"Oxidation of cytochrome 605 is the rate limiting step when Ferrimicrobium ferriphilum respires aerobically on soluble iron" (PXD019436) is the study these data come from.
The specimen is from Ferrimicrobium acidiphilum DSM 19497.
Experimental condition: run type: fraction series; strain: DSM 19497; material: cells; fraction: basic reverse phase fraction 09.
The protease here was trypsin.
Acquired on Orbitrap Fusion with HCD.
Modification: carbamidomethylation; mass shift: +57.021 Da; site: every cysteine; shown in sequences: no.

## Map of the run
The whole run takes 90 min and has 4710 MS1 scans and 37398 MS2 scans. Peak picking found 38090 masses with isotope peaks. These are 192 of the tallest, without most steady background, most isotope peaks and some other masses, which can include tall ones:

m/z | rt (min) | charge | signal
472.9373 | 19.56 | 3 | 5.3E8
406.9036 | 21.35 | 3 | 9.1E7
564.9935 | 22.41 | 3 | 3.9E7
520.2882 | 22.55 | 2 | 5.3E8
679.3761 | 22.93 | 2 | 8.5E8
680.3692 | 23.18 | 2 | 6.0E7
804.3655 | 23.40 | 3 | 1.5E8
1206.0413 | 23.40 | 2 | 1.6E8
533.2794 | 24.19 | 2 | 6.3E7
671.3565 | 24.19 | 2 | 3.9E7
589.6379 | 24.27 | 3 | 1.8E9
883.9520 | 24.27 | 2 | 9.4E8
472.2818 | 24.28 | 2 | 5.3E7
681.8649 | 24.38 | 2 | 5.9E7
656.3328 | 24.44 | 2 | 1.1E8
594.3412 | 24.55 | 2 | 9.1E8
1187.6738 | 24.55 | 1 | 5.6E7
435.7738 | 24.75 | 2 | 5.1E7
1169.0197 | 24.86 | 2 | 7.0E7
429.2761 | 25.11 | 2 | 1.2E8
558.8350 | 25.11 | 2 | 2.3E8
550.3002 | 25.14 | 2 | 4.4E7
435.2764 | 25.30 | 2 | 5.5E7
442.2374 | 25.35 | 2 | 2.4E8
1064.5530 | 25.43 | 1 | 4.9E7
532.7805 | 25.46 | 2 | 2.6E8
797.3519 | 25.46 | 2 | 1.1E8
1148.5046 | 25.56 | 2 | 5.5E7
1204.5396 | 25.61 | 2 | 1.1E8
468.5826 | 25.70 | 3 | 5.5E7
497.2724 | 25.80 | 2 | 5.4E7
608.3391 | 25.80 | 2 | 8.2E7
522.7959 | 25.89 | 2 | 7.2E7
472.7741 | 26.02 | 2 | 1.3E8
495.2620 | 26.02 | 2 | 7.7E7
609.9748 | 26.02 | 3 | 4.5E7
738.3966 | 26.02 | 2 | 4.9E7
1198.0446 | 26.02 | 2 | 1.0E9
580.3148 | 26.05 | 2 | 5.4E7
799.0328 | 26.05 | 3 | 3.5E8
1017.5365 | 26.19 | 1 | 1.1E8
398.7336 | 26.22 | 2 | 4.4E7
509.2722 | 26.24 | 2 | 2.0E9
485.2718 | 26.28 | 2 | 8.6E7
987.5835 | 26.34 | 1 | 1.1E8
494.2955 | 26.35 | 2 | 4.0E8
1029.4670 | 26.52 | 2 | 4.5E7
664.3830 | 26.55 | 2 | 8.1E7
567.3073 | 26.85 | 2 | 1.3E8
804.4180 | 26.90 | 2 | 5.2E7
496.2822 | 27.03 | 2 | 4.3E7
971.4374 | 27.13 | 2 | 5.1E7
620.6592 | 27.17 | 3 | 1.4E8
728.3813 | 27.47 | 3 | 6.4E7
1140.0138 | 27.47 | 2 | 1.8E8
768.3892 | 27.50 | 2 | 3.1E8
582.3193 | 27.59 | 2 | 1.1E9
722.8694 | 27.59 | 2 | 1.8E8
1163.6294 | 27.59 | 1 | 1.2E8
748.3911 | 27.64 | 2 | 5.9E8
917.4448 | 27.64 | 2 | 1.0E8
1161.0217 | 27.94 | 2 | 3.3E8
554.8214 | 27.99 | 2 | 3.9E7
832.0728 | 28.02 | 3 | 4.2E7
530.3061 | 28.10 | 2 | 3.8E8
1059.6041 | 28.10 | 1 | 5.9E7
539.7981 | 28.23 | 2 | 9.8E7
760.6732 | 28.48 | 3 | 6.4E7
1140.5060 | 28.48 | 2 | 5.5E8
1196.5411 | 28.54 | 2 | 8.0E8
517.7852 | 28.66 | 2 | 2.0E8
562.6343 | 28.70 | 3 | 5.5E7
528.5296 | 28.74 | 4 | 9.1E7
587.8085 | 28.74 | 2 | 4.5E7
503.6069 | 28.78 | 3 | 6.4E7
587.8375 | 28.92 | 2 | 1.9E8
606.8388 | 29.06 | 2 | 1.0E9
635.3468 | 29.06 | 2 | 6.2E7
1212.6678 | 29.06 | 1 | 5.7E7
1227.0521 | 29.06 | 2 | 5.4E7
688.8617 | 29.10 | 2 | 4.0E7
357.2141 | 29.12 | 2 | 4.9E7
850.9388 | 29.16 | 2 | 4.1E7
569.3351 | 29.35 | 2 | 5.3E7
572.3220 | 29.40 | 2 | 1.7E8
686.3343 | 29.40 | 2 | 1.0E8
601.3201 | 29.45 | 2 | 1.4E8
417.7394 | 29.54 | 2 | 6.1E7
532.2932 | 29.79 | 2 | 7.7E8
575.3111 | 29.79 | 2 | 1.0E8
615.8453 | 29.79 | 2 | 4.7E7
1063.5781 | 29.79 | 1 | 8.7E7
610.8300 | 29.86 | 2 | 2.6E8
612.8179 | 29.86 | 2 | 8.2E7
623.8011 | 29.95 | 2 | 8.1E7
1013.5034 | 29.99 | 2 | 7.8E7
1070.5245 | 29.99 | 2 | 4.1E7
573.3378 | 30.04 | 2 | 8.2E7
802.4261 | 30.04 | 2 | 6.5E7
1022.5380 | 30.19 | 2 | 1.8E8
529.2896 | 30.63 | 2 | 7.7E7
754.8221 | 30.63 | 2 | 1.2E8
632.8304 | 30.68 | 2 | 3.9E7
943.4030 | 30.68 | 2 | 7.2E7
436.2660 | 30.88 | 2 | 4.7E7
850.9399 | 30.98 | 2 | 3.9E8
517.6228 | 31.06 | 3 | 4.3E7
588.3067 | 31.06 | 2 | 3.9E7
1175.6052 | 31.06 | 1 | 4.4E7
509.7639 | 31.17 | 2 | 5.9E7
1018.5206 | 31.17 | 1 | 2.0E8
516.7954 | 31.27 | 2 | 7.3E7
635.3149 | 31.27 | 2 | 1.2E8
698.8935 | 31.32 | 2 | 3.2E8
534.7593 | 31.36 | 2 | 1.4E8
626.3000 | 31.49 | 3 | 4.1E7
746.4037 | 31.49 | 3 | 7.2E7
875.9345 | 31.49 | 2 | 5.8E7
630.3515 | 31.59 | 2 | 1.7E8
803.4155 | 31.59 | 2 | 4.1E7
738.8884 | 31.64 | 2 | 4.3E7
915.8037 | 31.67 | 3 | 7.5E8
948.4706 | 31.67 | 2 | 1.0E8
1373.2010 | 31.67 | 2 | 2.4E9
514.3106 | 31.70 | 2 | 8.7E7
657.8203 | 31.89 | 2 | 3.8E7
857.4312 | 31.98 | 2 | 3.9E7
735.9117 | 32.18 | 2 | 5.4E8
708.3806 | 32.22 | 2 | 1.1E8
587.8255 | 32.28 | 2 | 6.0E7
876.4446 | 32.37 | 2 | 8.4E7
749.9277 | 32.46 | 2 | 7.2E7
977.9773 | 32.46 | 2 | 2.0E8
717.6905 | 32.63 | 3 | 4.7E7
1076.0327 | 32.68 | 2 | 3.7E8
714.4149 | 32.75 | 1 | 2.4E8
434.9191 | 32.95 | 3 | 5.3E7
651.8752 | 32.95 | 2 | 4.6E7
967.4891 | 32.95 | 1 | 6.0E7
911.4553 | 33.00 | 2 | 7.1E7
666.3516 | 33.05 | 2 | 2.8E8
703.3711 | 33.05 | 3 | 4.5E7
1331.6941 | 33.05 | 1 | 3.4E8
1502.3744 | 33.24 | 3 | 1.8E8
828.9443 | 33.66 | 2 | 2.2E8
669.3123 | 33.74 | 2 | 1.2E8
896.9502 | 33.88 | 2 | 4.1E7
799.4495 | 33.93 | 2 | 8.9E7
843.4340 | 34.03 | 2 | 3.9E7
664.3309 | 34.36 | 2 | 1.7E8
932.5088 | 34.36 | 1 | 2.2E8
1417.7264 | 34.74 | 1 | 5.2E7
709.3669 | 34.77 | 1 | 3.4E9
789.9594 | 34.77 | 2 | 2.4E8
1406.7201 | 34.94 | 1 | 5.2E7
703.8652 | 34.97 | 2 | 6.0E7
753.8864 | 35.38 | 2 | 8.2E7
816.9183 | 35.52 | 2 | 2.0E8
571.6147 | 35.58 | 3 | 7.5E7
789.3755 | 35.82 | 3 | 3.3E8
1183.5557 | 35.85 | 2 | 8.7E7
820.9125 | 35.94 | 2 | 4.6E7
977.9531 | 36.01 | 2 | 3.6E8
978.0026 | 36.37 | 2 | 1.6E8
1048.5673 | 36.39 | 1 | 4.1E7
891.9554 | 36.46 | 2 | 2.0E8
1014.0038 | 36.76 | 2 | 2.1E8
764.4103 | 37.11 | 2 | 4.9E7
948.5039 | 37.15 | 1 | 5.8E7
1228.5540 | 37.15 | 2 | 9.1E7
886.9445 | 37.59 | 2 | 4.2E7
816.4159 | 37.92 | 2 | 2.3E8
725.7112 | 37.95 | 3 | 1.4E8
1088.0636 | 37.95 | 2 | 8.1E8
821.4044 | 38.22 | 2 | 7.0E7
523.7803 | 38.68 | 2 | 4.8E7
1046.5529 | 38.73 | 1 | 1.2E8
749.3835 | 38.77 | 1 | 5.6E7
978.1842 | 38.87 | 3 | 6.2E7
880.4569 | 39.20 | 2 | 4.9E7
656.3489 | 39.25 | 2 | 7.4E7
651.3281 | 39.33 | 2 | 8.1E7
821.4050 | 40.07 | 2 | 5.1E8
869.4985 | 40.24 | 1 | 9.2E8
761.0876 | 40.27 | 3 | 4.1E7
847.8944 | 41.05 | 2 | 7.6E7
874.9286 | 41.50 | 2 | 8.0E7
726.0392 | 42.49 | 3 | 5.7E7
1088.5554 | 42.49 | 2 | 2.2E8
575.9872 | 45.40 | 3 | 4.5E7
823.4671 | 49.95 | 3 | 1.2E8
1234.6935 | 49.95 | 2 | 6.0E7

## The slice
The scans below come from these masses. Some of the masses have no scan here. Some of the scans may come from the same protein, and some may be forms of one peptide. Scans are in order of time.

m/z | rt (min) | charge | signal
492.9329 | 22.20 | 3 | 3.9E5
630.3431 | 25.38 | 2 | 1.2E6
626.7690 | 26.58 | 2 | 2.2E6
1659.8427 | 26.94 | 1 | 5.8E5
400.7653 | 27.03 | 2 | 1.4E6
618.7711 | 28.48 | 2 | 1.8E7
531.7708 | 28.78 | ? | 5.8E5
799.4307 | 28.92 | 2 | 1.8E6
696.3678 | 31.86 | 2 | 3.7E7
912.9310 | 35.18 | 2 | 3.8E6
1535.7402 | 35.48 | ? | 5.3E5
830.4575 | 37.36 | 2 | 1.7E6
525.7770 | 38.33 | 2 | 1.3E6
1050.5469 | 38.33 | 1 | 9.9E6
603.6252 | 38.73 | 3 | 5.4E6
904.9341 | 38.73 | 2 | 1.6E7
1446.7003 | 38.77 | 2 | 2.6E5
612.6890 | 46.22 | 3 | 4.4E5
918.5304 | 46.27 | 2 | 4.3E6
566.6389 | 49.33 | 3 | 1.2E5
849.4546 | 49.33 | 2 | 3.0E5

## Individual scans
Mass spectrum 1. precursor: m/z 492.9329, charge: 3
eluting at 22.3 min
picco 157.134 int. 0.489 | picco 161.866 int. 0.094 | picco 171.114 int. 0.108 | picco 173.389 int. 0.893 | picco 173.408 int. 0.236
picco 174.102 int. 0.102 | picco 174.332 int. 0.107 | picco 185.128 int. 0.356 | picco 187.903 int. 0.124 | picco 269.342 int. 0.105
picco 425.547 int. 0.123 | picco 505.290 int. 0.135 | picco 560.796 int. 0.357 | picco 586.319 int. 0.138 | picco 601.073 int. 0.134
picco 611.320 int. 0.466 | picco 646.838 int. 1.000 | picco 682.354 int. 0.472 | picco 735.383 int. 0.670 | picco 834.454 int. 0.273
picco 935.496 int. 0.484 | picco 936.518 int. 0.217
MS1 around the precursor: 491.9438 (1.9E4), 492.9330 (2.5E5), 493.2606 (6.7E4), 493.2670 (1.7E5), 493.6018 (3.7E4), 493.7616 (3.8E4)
Suggested sequence: LAATGQTVTEAMKR (prob. 99%)
Fragment ions: [(157.134, "a2"), (185.128, "b2"), (505.290, "y4"), (560.796, "y10^2"), (611.320, "y11^2"), (646.838, "y12^2"), (682.354, "y13^2"), (735.383, "y6"), (834.454, "y7"), (935.496, "y8")]

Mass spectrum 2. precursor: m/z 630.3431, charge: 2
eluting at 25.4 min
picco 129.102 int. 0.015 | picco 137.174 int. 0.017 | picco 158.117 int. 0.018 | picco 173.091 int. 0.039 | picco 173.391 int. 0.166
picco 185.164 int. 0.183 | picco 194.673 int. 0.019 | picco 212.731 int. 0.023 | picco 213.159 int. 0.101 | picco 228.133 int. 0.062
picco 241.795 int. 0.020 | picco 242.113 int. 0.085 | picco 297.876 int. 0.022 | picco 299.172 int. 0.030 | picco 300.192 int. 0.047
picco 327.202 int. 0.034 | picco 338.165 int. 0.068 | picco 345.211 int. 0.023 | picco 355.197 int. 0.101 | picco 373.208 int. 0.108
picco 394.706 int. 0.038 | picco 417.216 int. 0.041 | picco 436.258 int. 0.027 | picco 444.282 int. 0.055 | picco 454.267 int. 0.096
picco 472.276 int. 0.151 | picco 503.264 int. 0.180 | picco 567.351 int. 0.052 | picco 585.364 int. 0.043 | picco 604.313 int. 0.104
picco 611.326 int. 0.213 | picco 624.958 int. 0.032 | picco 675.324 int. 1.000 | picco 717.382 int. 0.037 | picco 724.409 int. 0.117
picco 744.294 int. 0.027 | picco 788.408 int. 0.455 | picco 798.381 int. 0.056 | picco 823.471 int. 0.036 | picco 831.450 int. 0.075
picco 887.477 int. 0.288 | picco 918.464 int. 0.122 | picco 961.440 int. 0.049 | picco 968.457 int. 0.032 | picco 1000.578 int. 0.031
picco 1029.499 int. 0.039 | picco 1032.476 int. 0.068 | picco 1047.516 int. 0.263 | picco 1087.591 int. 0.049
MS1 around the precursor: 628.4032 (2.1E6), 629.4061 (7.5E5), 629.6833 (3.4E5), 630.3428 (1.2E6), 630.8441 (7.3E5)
Suggested sequence: ATSLVIPAM(ox)QGR (prob. 90%)
Fragment ions: [(173.091, "b2"), (242.113, "b3-H2O"), (300.192, "SLV internal"), (338.165, "y6^2"), (345.211, "a4"), (355.197, "b4-H2O"), (373.208, "b4"), (394.706, "y7^2"), (444.282, "a5"), (454.267, "b5-H2O"), (472.276, "b5"), (567.351, "b6-H2O"), (585.364, "b6"), (611.326, "y6-CH4SO"), (675.324, "y6"), (724.409, "y7-CH4SO"), (788.408, "y7"), (887.477, "y8"), (1087.591, "y10")]
Likely co-fragmented peptide: LVESNLTPCVK/2 at m/z 630.34, with b2 213.159, y4 503.264, y5 604.313, y8 918.464, y9 1047.516

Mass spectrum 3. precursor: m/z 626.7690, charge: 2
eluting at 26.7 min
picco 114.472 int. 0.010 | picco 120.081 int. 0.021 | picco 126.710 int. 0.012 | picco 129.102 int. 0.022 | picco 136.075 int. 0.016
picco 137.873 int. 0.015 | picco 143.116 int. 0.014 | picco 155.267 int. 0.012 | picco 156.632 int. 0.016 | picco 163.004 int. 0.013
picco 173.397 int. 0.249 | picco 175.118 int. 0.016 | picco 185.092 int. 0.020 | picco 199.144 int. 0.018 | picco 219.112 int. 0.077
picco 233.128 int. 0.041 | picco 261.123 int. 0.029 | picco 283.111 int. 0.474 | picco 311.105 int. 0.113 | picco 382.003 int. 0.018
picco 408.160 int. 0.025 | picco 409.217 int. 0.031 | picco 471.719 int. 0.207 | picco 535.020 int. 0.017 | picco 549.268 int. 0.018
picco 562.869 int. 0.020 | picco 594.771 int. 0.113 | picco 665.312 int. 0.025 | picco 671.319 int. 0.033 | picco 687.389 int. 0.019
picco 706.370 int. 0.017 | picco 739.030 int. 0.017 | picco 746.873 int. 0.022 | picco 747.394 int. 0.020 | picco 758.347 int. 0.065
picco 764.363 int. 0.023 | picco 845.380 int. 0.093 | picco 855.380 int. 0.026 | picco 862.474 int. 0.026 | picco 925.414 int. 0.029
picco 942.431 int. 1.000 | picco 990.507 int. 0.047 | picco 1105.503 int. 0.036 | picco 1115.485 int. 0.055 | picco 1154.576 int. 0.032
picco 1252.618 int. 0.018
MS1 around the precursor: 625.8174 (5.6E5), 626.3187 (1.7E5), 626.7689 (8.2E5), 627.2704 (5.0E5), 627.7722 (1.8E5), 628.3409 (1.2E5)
Suggested sequence: M(ox)YPSSFDYAR (prob. 99%)
Fragment ions: [(120.081, "immonium F"), (136.075, "immonium Y"), (175.118, "y1"), (185.092, "PS internal"), (233.128, "YP-CO internal"), (261.123, "YP internal"), (283.111, "a2"), (311.105, "b2"), (408.160, "b3"), (409.217, "y3"), (471.719, "y8^2"), (594.771, "precursor-CH4SO^2"), (671.319, "y5"), (758.347, "y6"), (845.380, "y7"), (925.414, "y8-NH3"), (942.431, "y8"), (1105.503, "y9")]

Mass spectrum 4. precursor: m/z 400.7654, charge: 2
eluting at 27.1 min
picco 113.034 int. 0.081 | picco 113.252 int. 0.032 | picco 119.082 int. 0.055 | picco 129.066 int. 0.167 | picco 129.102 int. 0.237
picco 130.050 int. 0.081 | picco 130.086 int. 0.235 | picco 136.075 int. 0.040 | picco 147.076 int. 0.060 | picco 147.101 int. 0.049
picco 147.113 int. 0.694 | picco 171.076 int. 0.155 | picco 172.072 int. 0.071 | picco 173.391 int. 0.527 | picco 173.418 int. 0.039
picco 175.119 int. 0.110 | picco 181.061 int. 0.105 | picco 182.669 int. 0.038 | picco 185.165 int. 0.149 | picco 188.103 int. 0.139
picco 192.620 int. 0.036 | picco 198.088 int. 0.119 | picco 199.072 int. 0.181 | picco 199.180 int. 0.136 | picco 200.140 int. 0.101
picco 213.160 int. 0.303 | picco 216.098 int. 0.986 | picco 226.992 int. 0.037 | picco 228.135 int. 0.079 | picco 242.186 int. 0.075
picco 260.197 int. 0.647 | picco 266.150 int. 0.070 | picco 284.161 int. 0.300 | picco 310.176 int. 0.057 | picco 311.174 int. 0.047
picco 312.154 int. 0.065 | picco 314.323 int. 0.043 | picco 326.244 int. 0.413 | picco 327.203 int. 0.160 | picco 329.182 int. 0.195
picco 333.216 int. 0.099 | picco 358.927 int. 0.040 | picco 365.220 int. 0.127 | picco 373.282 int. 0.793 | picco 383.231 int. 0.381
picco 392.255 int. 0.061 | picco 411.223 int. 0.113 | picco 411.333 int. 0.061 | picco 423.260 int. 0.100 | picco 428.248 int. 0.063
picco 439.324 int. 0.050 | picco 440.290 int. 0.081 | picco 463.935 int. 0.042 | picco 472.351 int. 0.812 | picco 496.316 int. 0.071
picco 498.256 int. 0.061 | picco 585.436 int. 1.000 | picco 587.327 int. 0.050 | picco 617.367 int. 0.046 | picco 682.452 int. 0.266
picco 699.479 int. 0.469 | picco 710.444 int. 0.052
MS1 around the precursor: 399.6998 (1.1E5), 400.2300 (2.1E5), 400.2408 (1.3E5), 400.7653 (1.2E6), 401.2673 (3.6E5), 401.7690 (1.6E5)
Suggested sequence: TNIVLLK (prob. 99%)
Fragment ions: [(129.102, "y1-H2O"), (130.086, "y1-NH3"), (147.113, "y1"), (185.165, "IV-CO internal"), (188.103, "a2"), (198.088, "b2-H2O"), (199.072, "b2-NH3"), (200.140, "NI-CO internal"), (213.160, "IV internal"), (216.098, "b2"), (228.135, "NI internal"), (242.186, "y2-H2O"), (260.197, "y2"), (311.174, "b3-H2O"), (312.154, "b3-NH3"), (326.244, "IVL internal"), (327.203, "NIV internal"), (329.182, "b3"), (373.282, "y3"), (392.255, "precursor-NH3^2"), (411.223, "b4-NH3"), (428.248, "b4"), (440.290, "NIVL internal"), (472.351, "y4"), (585.436, "y5"), (682.452, "y6-NH3"), (699.479, "y6")]

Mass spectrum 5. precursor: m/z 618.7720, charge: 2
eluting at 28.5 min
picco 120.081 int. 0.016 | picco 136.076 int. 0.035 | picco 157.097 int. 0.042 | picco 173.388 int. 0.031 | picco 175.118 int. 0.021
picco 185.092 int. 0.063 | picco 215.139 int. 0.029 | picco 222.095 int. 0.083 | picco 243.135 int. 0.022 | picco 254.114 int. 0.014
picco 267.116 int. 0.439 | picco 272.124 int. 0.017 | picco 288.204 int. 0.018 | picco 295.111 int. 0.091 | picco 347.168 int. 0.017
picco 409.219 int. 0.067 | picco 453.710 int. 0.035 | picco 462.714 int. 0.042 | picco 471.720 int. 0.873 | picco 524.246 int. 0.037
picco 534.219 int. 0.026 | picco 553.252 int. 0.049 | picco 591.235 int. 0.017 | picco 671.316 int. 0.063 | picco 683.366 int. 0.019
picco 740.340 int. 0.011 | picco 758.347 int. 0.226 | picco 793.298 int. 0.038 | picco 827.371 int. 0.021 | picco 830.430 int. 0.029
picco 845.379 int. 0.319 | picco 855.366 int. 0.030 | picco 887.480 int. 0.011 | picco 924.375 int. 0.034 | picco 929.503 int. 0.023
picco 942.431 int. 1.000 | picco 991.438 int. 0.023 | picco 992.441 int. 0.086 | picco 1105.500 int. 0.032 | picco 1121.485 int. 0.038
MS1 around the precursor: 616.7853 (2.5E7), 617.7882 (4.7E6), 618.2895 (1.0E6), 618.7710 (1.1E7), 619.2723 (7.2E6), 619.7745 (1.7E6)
Compared with scan 3, the neutral mass is about 15.99 Da lighter. Recurring here: scan 3's y1, y3, y5, y6, y7, y8, y8^2 and y9. Shifted by that mass: that scan's b2 to 295.111.
Suggested sequence: MYPSSFDYAR (prob. 99%)
Fragment ions: [(120.081, "immonium F"), (136.076, "immonium Y"), (157.097, "PS-CO internal"), (175.118, "y1"), (185.092, "PS internal"), (254.114, "PSS-H2O internal"), (267.116, "a2"), (272.124, "PSS internal"), (295.111, "b2"), (409.219, "y3"), (462.714, "y8-H2O^2"), (471.720, "y8^2"), (524.246, "y4"), (534.219, "PSSFD internal"), (553.252, "y9^2"), (671.316, "y5"), (740.340, "y6-H2O"), (758.347, "y6"), (827.371, "y7-H2O"), (845.379, "y7"), (942.431, "y8"), (1105.500, "y9")]

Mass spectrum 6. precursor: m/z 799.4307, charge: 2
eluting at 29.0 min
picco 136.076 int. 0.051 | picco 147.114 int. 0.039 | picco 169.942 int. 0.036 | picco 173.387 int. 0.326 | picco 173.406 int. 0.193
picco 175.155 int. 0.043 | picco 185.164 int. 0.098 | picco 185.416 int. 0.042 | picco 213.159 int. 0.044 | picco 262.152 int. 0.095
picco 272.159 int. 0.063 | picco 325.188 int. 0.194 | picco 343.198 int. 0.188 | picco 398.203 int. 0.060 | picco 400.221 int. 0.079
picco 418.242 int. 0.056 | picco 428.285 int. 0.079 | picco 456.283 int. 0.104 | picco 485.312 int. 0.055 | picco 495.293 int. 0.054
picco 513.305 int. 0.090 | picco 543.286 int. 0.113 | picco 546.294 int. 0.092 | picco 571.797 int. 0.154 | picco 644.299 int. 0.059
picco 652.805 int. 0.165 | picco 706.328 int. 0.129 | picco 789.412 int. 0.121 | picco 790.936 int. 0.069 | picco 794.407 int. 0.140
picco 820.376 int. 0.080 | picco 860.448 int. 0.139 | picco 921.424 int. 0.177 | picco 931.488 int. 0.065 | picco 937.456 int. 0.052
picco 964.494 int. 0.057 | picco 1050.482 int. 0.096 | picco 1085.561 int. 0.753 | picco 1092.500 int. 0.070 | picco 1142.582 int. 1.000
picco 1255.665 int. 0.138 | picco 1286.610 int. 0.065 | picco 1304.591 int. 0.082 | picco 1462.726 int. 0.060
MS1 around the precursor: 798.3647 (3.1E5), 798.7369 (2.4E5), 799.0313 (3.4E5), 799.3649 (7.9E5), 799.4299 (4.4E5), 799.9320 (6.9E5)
Suggested sequence: GITALGPGAAGAQLEGSK (prob. 90%)
Fragment ions: [(147.114, "y1"), (272.159, "b3"), (325.188, "b4-H2O"), (343.198, "b4"), (428.285, "a5"), (456.283, "b5"), (485.312, "a6"), (495.293, "b6-H2O"), (513.305, "b6"), (543.286, "y12^2"), (571.797, "y13^2"), (789.412, "y8"), (860.448, "y9"), (931.488, "y10"), (1085.561, "y12"), (1142.582, "y13"), (1255.665, "y14")]
Likely co-fragmented peptide: LVNGVMTCESPGTGATNCGAGVSR/3 at m/z 799.03, with b2 213.159, y2 262.152, y4 418.242, y7 706.328, y8 820.376, y9 921.424

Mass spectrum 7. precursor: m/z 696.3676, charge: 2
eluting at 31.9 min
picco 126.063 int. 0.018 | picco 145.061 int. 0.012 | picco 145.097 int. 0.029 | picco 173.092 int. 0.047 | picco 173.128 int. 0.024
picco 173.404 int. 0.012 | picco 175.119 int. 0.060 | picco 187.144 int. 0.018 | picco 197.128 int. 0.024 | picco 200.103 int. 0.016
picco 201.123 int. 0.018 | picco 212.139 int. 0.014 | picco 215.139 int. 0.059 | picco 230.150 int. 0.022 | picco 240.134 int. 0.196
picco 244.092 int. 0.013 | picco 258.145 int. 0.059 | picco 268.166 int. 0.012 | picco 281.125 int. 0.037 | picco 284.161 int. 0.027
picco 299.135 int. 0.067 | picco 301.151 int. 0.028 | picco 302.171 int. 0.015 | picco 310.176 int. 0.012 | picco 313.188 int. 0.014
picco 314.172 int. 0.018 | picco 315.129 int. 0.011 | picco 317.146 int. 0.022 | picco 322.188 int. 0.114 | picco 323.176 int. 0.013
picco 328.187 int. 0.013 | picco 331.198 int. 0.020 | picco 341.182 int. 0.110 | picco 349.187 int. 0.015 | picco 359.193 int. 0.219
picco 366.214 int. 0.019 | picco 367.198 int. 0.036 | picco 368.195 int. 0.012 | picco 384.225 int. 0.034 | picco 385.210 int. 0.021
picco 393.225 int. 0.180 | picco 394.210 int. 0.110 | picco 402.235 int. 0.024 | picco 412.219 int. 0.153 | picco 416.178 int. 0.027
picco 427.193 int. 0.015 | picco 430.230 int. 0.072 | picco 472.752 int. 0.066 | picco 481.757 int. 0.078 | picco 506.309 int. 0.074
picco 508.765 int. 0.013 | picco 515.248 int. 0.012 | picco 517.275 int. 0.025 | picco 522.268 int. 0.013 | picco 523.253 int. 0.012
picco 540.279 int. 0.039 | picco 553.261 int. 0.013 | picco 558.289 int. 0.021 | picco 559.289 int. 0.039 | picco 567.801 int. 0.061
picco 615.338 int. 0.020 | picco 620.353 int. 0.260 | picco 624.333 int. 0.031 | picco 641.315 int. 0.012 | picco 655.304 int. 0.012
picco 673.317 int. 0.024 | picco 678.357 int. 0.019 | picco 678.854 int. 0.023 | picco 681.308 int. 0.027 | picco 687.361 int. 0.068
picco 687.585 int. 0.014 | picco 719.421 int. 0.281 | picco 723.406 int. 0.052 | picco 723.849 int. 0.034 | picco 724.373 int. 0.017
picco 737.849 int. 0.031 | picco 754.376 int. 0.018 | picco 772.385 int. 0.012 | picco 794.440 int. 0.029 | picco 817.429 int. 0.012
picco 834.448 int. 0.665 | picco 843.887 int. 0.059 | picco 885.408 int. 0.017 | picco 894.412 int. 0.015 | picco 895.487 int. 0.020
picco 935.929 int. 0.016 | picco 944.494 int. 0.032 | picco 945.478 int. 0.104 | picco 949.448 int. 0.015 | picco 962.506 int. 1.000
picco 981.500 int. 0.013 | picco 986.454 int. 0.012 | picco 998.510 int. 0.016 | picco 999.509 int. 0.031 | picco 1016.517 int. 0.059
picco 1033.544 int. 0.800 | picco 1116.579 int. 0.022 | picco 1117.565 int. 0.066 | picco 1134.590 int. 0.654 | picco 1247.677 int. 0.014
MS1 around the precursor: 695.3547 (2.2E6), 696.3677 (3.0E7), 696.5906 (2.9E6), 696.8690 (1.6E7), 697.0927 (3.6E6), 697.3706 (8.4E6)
Suggested sequence: GSITAQDVNLAFR (prob. 99%)
Fragment ions: [(145.061, "b2"), (145.097, "TA-CO internal"), (173.092, "TA internal"), (173.128, "SI-CO internal"), (175.119, "y1"), (187.144, "IT-CO internal"), (197.128, "IT-H2O internal"), (200.103, "AQ internal"), (201.123, "SI internal"), (215.139, "IT internal"), (230.150, "a3"), (240.134, "b3-H2O"), (244.092, "QD internal"), (258.145, "b3"), (284.161, "SIT-H2O internal"), (301.151, "TAQ internal"), (302.171, "SIT internal"), (315.129, "AQD internal"), (322.188, "y2"), (331.198, "a4"), (341.182, "b4-H2O"), (359.193, "b4"), (393.225, "y3"), (402.235, "a5"), (412.219, "b5-H2O"), (416.178, "TAQD internal"), (430.230, "b5"), (472.752, "y8-H2O^2"), (481.757, "y8^2"), (506.309, "y4"), (508.765, "y9-NH3^2"), (517.275, "y9^2"), (540.279, "b6-H2O"), (558.289, "b6"), (559.289, "y10-NH3^2"), (567.801, "y10^2"), (615.338, "y11-H2O^2"), (620.353, "y5"), (655.304, "b7-H2O"), (673.317, "b7"), (687.361, "precursor-H2O^2"), (719.421, "y6"), (754.376, "b8-H2O"), (772.385, "b8"), (817.429, "y7-NH3"), (834.448, "y7"), (944.494, "y8-H2O"), (945.478, "y8-NH3"), (962.506, "y8"), (981.500, "b10-H2O"), (999.509, "b10"), (1016.517, "y9-NH3"), (1033.544, "y9"), (1116.579, "y10-H2O"), (1117.565, "y10-NH3"), (1134.590, "y10"), (1247.677, "y11")]

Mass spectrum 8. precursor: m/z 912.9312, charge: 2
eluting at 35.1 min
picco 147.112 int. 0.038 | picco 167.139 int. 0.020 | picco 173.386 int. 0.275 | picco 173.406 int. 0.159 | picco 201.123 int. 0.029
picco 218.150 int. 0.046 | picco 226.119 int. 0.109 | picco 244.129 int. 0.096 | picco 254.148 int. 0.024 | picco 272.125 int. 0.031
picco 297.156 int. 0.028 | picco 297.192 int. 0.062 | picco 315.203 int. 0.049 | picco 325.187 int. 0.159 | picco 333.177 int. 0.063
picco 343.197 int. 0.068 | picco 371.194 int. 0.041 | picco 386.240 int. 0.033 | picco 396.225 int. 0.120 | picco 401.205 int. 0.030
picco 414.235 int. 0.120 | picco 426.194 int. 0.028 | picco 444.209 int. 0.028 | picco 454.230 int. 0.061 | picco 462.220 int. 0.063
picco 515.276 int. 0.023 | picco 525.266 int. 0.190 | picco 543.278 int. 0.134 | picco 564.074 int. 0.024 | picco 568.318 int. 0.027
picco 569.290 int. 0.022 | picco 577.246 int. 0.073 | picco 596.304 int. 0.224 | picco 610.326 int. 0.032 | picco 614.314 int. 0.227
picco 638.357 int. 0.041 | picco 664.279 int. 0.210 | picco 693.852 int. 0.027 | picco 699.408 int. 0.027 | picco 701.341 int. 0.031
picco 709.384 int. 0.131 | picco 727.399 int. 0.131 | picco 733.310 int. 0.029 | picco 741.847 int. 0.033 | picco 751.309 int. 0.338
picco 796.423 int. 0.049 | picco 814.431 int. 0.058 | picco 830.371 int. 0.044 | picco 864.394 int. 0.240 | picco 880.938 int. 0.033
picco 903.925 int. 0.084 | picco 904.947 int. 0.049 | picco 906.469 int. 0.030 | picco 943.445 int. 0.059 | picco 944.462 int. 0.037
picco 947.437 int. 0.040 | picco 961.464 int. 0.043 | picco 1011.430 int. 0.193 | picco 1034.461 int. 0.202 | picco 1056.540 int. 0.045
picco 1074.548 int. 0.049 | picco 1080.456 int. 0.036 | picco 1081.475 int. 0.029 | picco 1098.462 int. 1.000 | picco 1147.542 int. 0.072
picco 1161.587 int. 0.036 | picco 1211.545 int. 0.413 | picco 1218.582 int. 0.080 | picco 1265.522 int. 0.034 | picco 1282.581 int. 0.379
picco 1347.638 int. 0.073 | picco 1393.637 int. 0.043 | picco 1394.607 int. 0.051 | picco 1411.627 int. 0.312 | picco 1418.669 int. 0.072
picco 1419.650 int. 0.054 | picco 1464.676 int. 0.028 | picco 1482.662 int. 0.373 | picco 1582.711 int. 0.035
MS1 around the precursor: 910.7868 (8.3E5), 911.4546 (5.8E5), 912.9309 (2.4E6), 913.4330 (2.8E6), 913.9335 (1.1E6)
Suggested sequence: AATVAEAISM(ox)LSSDEDAK (prob. 99%)
Fragment ions: [(147.112, "y1"), (201.123, "y2-NH3"), (218.150, "y2"), (226.119, "b3-H2O"), (244.129, "b3"), (272.125, "AEA internal"), (315.203, "a4"), (325.187, "b4-H2O"), (333.177, "y3"), (343.197, "b4"), (371.194, "VAEA internal"), (386.240, "a5"), (396.225, "b5-H2O"), (401.205, "TVAE internal"), (414.235, "b5"), (444.209, "y4-H2O"), (462.220, "y4"), (525.266, "b6-H2O"), (543.278, "b6"), (577.246, "y5"), (596.304, "b7-H2O"), (614.314, "b7"), (664.279, "y6"), (699.408, "a8"), (709.384, "b8-H2O"), (727.399, "b8"), (751.309, "y7"), (796.423, "b9-H2O"), (814.431, "b9"), (864.394, "y8"), (903.925, "precursor-H2O^2"), (947.437, "y9-CH4SO"), (961.464, "b10"), (1011.430, "y9"), (1034.461, "y10-CH4SO"), (1056.540, "b11-H2O"), (1074.548, "b11"), (1080.456, "y10-H2O"), (1098.462, "y10"), (1147.542, "y11-CH4SO"), (1161.587, "b12"), (1211.545, "y11"), (1218.582, "y12-CH4SO"), (1282.581, "y12"), (1394.607, "y13-NH3"), (1411.627, "y13"), (1418.669, "y14-CH4SO"), (1482.662, "y14")]

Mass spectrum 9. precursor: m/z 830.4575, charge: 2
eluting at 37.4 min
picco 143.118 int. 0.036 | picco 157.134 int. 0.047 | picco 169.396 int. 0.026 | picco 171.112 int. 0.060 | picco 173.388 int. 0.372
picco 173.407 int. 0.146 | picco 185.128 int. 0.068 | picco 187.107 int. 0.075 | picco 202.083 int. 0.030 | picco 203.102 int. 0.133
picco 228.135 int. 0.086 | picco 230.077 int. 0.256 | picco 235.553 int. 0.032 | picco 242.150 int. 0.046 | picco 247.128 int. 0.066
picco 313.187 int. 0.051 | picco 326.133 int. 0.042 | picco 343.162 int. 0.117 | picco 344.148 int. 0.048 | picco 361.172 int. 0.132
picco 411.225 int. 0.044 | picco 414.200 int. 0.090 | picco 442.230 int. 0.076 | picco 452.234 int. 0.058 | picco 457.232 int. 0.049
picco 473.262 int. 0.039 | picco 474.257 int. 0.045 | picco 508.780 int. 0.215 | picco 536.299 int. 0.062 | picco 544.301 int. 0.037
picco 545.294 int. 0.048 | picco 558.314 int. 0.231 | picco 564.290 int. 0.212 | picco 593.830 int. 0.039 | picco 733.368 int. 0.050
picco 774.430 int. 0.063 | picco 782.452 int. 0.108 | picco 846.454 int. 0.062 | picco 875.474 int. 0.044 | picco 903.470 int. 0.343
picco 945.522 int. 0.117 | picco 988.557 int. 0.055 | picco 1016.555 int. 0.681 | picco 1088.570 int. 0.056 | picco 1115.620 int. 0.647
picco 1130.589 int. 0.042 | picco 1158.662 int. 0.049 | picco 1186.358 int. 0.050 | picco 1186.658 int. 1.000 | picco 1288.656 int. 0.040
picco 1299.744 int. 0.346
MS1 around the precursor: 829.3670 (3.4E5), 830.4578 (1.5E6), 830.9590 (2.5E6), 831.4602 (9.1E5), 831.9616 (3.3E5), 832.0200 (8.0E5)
Suggested sequence: AVAAGGHPIEIVAINDL (prob. 99%)
Fragment ions: [(143.118, "a2"), (157.134, "AI-CO internal"), (171.112, "b2"), (185.128, "AI internal"), (202.083, "ND-CO internal"), (228.135, "IN internal"), (230.077, "ND internal"), (242.150, "b3"), (247.128, "y2"), (313.187, "b4"), (343.162, "y3-H2O"), (344.148, "y3-NH3"), (361.172, "y3"), (414.200, "AIND internal"), (452.234, "b10^2"), (457.232, "y4-NH3"), (474.257, "y4"), (508.780, "b11^2"), (545.294, "y5"), (558.314, "b12^2"), (564.290, "b7"), (593.830, "b13^2"), (774.430, "b9"), (875.474, "a10"), (903.470, "b10"), (988.557, "a11"), (1016.555, "b11"), (1115.620, "b12"), (1158.662, "a13"), (1186.658, "b13"), (1299.744, "b14")]

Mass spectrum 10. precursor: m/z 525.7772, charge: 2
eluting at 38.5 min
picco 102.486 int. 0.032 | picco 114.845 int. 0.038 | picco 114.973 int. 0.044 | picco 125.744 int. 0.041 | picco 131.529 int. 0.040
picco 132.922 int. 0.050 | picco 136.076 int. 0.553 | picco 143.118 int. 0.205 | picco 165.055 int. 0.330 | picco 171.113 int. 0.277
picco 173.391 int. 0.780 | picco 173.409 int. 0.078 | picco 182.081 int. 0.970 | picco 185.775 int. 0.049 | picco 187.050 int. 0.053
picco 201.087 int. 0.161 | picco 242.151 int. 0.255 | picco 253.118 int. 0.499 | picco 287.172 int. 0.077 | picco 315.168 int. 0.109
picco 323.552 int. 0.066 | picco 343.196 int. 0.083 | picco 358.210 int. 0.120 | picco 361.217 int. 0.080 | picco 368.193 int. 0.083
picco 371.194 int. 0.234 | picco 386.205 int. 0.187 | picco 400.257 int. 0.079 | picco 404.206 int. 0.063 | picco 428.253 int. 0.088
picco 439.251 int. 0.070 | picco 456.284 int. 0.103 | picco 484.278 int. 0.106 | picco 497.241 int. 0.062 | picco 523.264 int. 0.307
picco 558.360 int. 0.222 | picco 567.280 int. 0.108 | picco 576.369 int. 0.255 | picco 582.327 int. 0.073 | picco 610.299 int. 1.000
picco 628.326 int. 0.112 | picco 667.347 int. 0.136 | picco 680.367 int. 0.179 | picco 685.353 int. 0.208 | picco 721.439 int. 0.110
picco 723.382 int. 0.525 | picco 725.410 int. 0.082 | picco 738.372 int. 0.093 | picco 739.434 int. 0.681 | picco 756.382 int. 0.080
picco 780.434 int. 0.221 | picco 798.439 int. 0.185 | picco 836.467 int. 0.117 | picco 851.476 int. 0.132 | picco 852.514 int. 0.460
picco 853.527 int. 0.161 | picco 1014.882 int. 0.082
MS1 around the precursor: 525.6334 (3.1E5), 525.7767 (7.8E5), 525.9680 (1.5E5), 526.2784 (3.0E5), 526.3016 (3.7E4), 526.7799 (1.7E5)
Suggested sequence: GLAELGSGLAY (prob. 99%)
Fragment ions: [(136.076, "immonium Y"), (143.118, "a2"), (171.113, "b2"), (182.081, "y1"), (242.151, "b3"), (253.118, "y2"), (315.168, "LGSG internal"), (343.196, "a4"), (371.194, "b4"), (456.284, "a5"), (484.278, "b5"), (567.280, "y6"), (628.326, "b7"), (667.347, "b8-H2O"), (680.367, "y7"), (685.353, "b8"), (780.434, "b9-H2O"), (798.439, "b9")]

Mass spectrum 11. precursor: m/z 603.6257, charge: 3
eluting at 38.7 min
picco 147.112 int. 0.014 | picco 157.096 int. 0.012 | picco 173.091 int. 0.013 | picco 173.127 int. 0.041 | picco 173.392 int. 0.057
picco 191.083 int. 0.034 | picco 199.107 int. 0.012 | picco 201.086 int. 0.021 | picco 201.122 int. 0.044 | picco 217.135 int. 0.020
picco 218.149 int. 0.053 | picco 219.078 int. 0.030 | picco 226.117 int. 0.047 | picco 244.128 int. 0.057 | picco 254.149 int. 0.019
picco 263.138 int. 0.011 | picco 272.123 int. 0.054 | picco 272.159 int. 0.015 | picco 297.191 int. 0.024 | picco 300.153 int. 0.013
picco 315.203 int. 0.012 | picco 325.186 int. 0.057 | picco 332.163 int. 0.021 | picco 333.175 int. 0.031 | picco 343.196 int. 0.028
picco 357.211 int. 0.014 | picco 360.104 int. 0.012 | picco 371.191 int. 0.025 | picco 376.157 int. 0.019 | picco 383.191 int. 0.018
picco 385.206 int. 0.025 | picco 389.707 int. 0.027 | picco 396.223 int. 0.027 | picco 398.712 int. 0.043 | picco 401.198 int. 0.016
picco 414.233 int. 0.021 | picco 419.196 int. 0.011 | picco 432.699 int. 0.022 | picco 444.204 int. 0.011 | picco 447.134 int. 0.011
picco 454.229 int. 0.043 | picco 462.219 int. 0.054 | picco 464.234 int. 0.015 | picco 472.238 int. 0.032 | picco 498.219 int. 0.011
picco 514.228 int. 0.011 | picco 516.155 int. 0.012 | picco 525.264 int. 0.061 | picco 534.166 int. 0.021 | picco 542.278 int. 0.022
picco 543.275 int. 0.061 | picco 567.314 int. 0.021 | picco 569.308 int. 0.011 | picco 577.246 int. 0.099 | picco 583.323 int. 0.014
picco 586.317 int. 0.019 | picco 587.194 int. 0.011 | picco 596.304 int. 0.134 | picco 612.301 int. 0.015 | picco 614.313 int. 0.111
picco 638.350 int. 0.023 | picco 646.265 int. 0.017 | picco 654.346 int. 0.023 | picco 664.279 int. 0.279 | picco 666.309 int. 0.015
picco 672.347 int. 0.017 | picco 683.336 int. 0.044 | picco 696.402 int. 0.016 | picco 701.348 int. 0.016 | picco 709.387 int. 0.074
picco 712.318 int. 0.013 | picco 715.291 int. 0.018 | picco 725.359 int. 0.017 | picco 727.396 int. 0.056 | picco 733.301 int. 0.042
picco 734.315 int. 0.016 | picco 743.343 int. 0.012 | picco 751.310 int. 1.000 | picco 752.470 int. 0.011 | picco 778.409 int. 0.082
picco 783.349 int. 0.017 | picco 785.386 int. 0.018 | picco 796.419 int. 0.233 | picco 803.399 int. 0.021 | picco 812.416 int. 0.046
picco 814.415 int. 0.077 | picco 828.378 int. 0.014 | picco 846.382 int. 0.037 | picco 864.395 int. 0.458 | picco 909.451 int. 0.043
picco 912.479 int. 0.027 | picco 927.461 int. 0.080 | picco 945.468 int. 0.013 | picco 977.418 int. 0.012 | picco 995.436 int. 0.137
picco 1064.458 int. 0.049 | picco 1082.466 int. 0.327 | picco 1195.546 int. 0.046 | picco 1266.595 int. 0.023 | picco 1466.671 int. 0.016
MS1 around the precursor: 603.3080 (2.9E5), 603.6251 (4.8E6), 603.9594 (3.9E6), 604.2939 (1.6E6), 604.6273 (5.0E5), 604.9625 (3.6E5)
Relative to scan 8, this peptide measures about 15.99 Da lighter. Recurring here: that scan's y1, y2, y3, y4, y5, y6, y7 and y8. Moved by the same mass: scan 8's b10 to 945.468, y9 to 995.436, y10 to 1082.466, y11 to 1195.546, y12 to 1266.595.
Suggested sequence: AATVAEAISMLSSDEDAK (prob. 99%)
Fragment ions: [(147.112, "y1"), (173.091, "AT internal"), (191.083, "SM-CO internal"), (201.086, "AE internal"), (201.122, "y2-NH3"), (218.149, "y2"), (219.078, "SM internal"), (226.117, "b3-H2O"), (244.128, "b3"), (254.149, "ATV-H2O internal"), (272.123, "AEA internal"), (272.159, "ATV internal"), (300.153, "VAE internal"), (315.203, "a4"), (325.186, "b4-H2O"), (332.163, "ISM internal"), (333.175, "y3"), (343.196, "b4"), (360.104, "DED internal"), (371.191, "VAEA internal"), (376.157, "y7^2"), (385.206, "AEAI internal"), (396.223, "b5-H2O"), (401.198, "TVAE internal"), (414.233, "b5"), (419.196, "SMLS internal"), (432.699, "y8^2"), (444.204, "y4-H2O"), (447.134, "SDED internal"), (462.219, "y4"), (498.219, "y9^2"), (525.264, "b6-H2O"), (543.275, "b6"), (577.246, "y5"), (586.317, "a7"), (596.304, "b7-H2O"), (614.313, "b7"), (646.265, "y6-H2O"), (664.279, "y6"), (709.387, "b8-H2O"), (727.396, "b8"), (733.301, "y7-H2O"), (751.310, "y7"), (796.419, "b9-H2O"), (846.382, "y8-H2O"), (864.395, "y8"), (927.461, "b10-H2O"), (945.468, "b10"), (977.418, "y9-H2O"), (995.436, "y9"), (1064.458, "y10-H2O"), (1082.466, "y10"), (1195.546, "y11"), (1266.595, "y12"), (1466.671, "y14")]

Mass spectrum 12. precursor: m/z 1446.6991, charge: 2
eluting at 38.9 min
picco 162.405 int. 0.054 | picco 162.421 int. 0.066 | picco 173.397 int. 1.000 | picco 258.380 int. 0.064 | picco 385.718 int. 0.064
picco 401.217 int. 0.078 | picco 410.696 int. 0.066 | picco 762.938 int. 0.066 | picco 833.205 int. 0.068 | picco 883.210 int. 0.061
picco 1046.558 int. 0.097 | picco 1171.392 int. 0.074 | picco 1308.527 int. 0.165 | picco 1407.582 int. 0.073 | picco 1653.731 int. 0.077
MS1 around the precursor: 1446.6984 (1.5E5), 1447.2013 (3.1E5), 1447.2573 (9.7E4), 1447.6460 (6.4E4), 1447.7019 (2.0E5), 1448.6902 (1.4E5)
Suggested sequence: VLISAPATNVDGTFVVGVNDDEYDPER (prob. 60%)
Fragment ions: [(401.217, "y3"), (1308.527, "y11"), (1407.582, "y12"), (1653.731, "y14")]

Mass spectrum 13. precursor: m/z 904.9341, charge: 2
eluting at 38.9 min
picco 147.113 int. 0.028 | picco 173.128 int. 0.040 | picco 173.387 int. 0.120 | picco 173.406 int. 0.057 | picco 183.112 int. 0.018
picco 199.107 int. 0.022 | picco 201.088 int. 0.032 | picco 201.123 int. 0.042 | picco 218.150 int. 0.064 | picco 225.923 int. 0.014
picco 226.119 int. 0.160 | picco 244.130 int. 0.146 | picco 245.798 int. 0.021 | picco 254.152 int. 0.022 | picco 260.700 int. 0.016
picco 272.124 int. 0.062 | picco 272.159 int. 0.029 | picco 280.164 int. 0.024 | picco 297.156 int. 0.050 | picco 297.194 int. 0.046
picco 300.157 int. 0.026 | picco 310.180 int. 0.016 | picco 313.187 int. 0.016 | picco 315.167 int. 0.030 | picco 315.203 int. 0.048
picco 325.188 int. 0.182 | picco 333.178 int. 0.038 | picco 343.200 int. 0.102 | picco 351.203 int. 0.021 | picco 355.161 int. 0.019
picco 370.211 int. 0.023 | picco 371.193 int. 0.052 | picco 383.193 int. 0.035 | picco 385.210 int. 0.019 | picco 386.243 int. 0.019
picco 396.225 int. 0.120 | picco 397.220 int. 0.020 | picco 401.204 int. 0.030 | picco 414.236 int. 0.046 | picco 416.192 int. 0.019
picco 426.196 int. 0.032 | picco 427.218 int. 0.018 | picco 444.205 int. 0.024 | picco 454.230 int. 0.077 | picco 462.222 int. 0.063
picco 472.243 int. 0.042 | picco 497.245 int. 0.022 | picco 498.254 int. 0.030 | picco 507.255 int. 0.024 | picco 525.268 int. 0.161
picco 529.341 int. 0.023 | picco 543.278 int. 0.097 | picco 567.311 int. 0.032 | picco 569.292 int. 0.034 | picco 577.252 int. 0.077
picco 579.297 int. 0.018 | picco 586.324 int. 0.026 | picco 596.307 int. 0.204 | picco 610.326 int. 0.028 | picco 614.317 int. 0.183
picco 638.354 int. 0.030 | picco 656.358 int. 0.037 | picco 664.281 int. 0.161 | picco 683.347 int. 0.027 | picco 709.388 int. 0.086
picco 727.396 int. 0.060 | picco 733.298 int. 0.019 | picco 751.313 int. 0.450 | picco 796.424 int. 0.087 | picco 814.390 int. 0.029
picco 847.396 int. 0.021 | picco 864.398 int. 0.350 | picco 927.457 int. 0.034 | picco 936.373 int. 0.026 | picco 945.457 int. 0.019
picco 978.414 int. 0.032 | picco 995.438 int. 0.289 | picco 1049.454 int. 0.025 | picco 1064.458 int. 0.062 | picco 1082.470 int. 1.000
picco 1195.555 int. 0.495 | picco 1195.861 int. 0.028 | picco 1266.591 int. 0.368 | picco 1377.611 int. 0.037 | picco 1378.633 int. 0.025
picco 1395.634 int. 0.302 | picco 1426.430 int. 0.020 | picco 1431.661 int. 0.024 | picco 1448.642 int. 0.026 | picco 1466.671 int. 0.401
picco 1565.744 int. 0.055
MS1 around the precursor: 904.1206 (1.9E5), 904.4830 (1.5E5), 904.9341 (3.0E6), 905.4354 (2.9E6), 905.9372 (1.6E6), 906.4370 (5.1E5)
The same neutral mass as scan 11, in a different charge state and at about the same time. The peaks in common include scan 11's y6, y7, y8, y9, y10, y11, y12 and y14.
Suggested sequence: AATVAEAISMLSSDEDAK (prob. 99%)
Fragment ions: [(147.113, "y1"), (201.088, "AE internal"), (201.123, "y2-NH3"), (218.150, "y2"), (226.119, "b3-H2O"), (244.130, "b3"), (254.152, "ATV-H2O internal"), (272.124, "AEA internal"), (272.159, "ATV internal"), (300.157, "VAE internal"), (315.167, "y3-H2O"), (315.203, "a4"), (325.188, "b4-H2O"), (333.178, "y3"), (343.200, "b4"), (371.193, "VAEA internal"), (385.210, "AEAI internal"), (386.243, "a5"), (396.225, "b5-H2O"), (401.204, "TVAE internal"), (414.236, "b5"), (444.205, "y4-H2O"), (462.222, "y4"), (525.268, "b6-H2O"), (543.278, "b6"), (577.252, "y5"), (586.324, "a7"), (596.307, "b7-H2O"), (614.317, "b7"), (664.281, "y6"), (709.388, "b8-H2O"), (727.396, "b8"), (733.298, "y7-H2O"), (751.313, "y7"), (796.424, "b9-H2O"), (864.398, "y8"), (927.457, "b10-H2O"), (978.414, "y9-NH3"), (995.438, "y9"), (1064.458, "y10-H2O"), (1082.470, "y10"), (1195.555, "y11"), (1266.591, "y12"), (1395.634, "y13"), (1466.671, "y14"), (1565.744, "y15")]

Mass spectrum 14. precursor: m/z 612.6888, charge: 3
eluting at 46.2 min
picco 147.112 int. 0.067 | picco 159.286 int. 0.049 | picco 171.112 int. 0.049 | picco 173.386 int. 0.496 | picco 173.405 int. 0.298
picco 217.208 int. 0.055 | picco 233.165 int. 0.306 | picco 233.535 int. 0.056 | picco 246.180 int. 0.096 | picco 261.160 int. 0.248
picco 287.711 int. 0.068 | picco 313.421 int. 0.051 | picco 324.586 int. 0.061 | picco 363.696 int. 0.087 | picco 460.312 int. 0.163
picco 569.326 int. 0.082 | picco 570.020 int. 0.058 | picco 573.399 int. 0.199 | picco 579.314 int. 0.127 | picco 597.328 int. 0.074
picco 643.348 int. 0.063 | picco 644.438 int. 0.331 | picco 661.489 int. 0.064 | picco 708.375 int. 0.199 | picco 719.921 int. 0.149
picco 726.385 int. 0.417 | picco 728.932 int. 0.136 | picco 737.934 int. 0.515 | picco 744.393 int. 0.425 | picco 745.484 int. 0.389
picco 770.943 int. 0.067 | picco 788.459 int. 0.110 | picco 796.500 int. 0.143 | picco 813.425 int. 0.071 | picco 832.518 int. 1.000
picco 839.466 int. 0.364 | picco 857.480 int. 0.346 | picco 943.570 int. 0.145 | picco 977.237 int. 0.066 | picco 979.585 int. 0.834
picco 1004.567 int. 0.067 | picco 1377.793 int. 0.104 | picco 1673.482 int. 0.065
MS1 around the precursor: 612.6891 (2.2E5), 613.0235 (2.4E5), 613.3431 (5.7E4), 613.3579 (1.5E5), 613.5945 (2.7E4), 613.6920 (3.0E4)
Suggested sequence: IFTPPSTIFSTAITLVK (prob. 99%)
Fragment ions: [(147.112, "y1"), (233.165, "a2"), (246.180, "y2"), (261.160, "b2"), (460.312, "y4"), (573.399, "y5"), (643.348, "b6"), (644.438, "y6"), (726.385, "b7-H2O"), (728.932, "y14-H2O^2"), (737.934, "y14^2"), (744.393, "b7"), (745.484, "y7"), (788.459, "y15^2"), (832.518, "y8"), (839.466, "b8-H2O"), (857.480, "b8"), (979.585, "y9"), (1377.793, "y13")]

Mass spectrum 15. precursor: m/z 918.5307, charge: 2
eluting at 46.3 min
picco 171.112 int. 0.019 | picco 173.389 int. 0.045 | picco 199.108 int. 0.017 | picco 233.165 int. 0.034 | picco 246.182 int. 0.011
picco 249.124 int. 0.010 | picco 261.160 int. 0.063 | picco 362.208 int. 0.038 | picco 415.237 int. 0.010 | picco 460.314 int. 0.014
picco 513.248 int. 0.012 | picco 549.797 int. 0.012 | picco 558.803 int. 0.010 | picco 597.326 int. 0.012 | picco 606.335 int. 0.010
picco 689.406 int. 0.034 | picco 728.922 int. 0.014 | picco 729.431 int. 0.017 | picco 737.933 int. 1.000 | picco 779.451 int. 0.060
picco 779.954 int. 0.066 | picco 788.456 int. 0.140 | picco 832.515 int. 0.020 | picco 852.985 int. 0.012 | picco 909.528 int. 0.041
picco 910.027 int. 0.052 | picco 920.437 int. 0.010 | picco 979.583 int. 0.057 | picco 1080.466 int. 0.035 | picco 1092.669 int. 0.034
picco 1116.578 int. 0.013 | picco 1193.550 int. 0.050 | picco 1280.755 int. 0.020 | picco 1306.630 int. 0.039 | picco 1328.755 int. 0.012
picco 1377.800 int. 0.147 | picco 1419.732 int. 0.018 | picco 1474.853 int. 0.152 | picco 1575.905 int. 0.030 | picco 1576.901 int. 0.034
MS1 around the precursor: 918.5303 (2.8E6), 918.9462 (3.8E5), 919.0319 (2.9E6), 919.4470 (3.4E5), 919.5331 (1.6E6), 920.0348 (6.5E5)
The same neutral mass as scan 14, in a different charge state and at about the same time. The peaks in common include scan 14's b2, y2, y4, y8, y9, y13, y14^2 and y15^2.
Suggested sequence: IFTPPSTIFSTAITLVK (prob. 99%)
Fragment ions: [(171.112, "TP-CO internal"), (199.108, "TP internal"), (233.165, "a2"), (246.182, "y2"), (249.124, "FT internal"), (261.160, "b2"), (362.208, "b3"), (460.314, "y4"), (689.406, "y13^2"), (728.922, "y14-H2O^2"), (737.933, "y14^2"), (779.451, "y15-H2O^2"), (779.954, "y15-H2O^2 isotope"), (788.456, "y15^2"), (832.515, "y8"), (852.985, "y16-H2O^2"), (909.528, "precursor-H2O^2"), (910.027, "precursor-NH3^2"), (979.583, "y9"), (1092.669, "y10"), (1280.755, "y12"), (1377.800, "y13"), (1474.853, "y14"), (1575.905, "y15"), (1576.901, "y15 isotope")]

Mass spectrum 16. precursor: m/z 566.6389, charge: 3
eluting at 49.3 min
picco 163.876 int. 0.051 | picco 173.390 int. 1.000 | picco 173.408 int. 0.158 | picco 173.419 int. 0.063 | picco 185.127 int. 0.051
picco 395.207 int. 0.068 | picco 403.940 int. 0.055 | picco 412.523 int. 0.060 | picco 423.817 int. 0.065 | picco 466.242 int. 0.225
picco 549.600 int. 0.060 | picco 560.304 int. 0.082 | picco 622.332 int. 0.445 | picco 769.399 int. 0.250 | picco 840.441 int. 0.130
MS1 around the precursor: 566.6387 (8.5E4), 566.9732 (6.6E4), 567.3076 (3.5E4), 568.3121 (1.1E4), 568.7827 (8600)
Suggested sequence: VDFIALAQAFGVAGYR (prob. 90%)
Fragment ions: [(185.127, "IA internal"), (395.207, "y3"), (466.242, "y4"), (622.332, "y6"), (769.399, "y7"), (840.441, "y8")]

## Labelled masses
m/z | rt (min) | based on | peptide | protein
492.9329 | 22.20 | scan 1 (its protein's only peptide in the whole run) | LAATGQTVTEAMKR | nikB (rests on one peptide)
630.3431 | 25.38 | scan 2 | ATSLVIPAM(ox)QGR | gap2
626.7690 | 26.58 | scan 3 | M(ox)YPSSFDYAR | cutM1
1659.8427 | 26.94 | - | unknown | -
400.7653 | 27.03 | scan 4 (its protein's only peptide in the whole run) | TNIVLLK | ltaA (rests on one peptide)
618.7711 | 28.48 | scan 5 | MYPSSFDYAR | cutM1
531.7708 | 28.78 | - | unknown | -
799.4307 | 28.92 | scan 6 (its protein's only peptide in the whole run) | GITALGPGAAGAQLEGSK | purD (rests on one peptide)
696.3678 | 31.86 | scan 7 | GSITAQDVNLAFR | gap2
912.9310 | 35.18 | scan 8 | AATVAEAISM(ox)LSSDEDAK | cutM1
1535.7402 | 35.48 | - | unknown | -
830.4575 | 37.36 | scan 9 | AVAAGGHPIEIVAINDL | gap2
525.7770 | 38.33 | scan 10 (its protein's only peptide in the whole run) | GLAELGSGLAY | atpE (rests on one peptide)
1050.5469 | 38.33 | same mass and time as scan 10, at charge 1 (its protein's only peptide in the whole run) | GLAELGSGLAY | atpE (rests on one peptide)
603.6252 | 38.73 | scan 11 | AATVAEAISMLSSDEDAK | cutM1
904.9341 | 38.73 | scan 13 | AATVAEAISMLSSDEDAK | cutM1
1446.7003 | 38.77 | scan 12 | VLISAPATNVDGTFVVGVNDDEYDPER (uncertain) | gap2, if the peptide is right
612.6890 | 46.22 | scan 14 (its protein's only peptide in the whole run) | IFTPPSTIFSTAITLVK | ssuC (rests on one peptide)
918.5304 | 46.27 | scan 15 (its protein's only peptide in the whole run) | IFTPPSTIFSTAITLVK | ssuC (rests on one peptide)
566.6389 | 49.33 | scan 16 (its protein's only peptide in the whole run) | VDFIALAQAFGVAGYR | ilvX2 (rests on one peptide)
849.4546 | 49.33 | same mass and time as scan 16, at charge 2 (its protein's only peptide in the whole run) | VDFIALAQAFGVAGYR | ilvX2 (rests on one peptide)

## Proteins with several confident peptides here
- Scans 2, 7 and 9: 3 peptides of Glyceraldehyde-3-phosphate dehydrogenase 2 (gap2, A0A0D8FX59). These scans cover residues 20-36, 216-227 and 251-263 of its 343 residues. Scan 12 may belong here too.
- Scans 3, 5, 8, 11 and 13: 2 peptides of Carbon monoxide dehydrogenase medium chain (cutM1, A0A0D8FX23). These scans cover residues 1-28 of its 270 residues.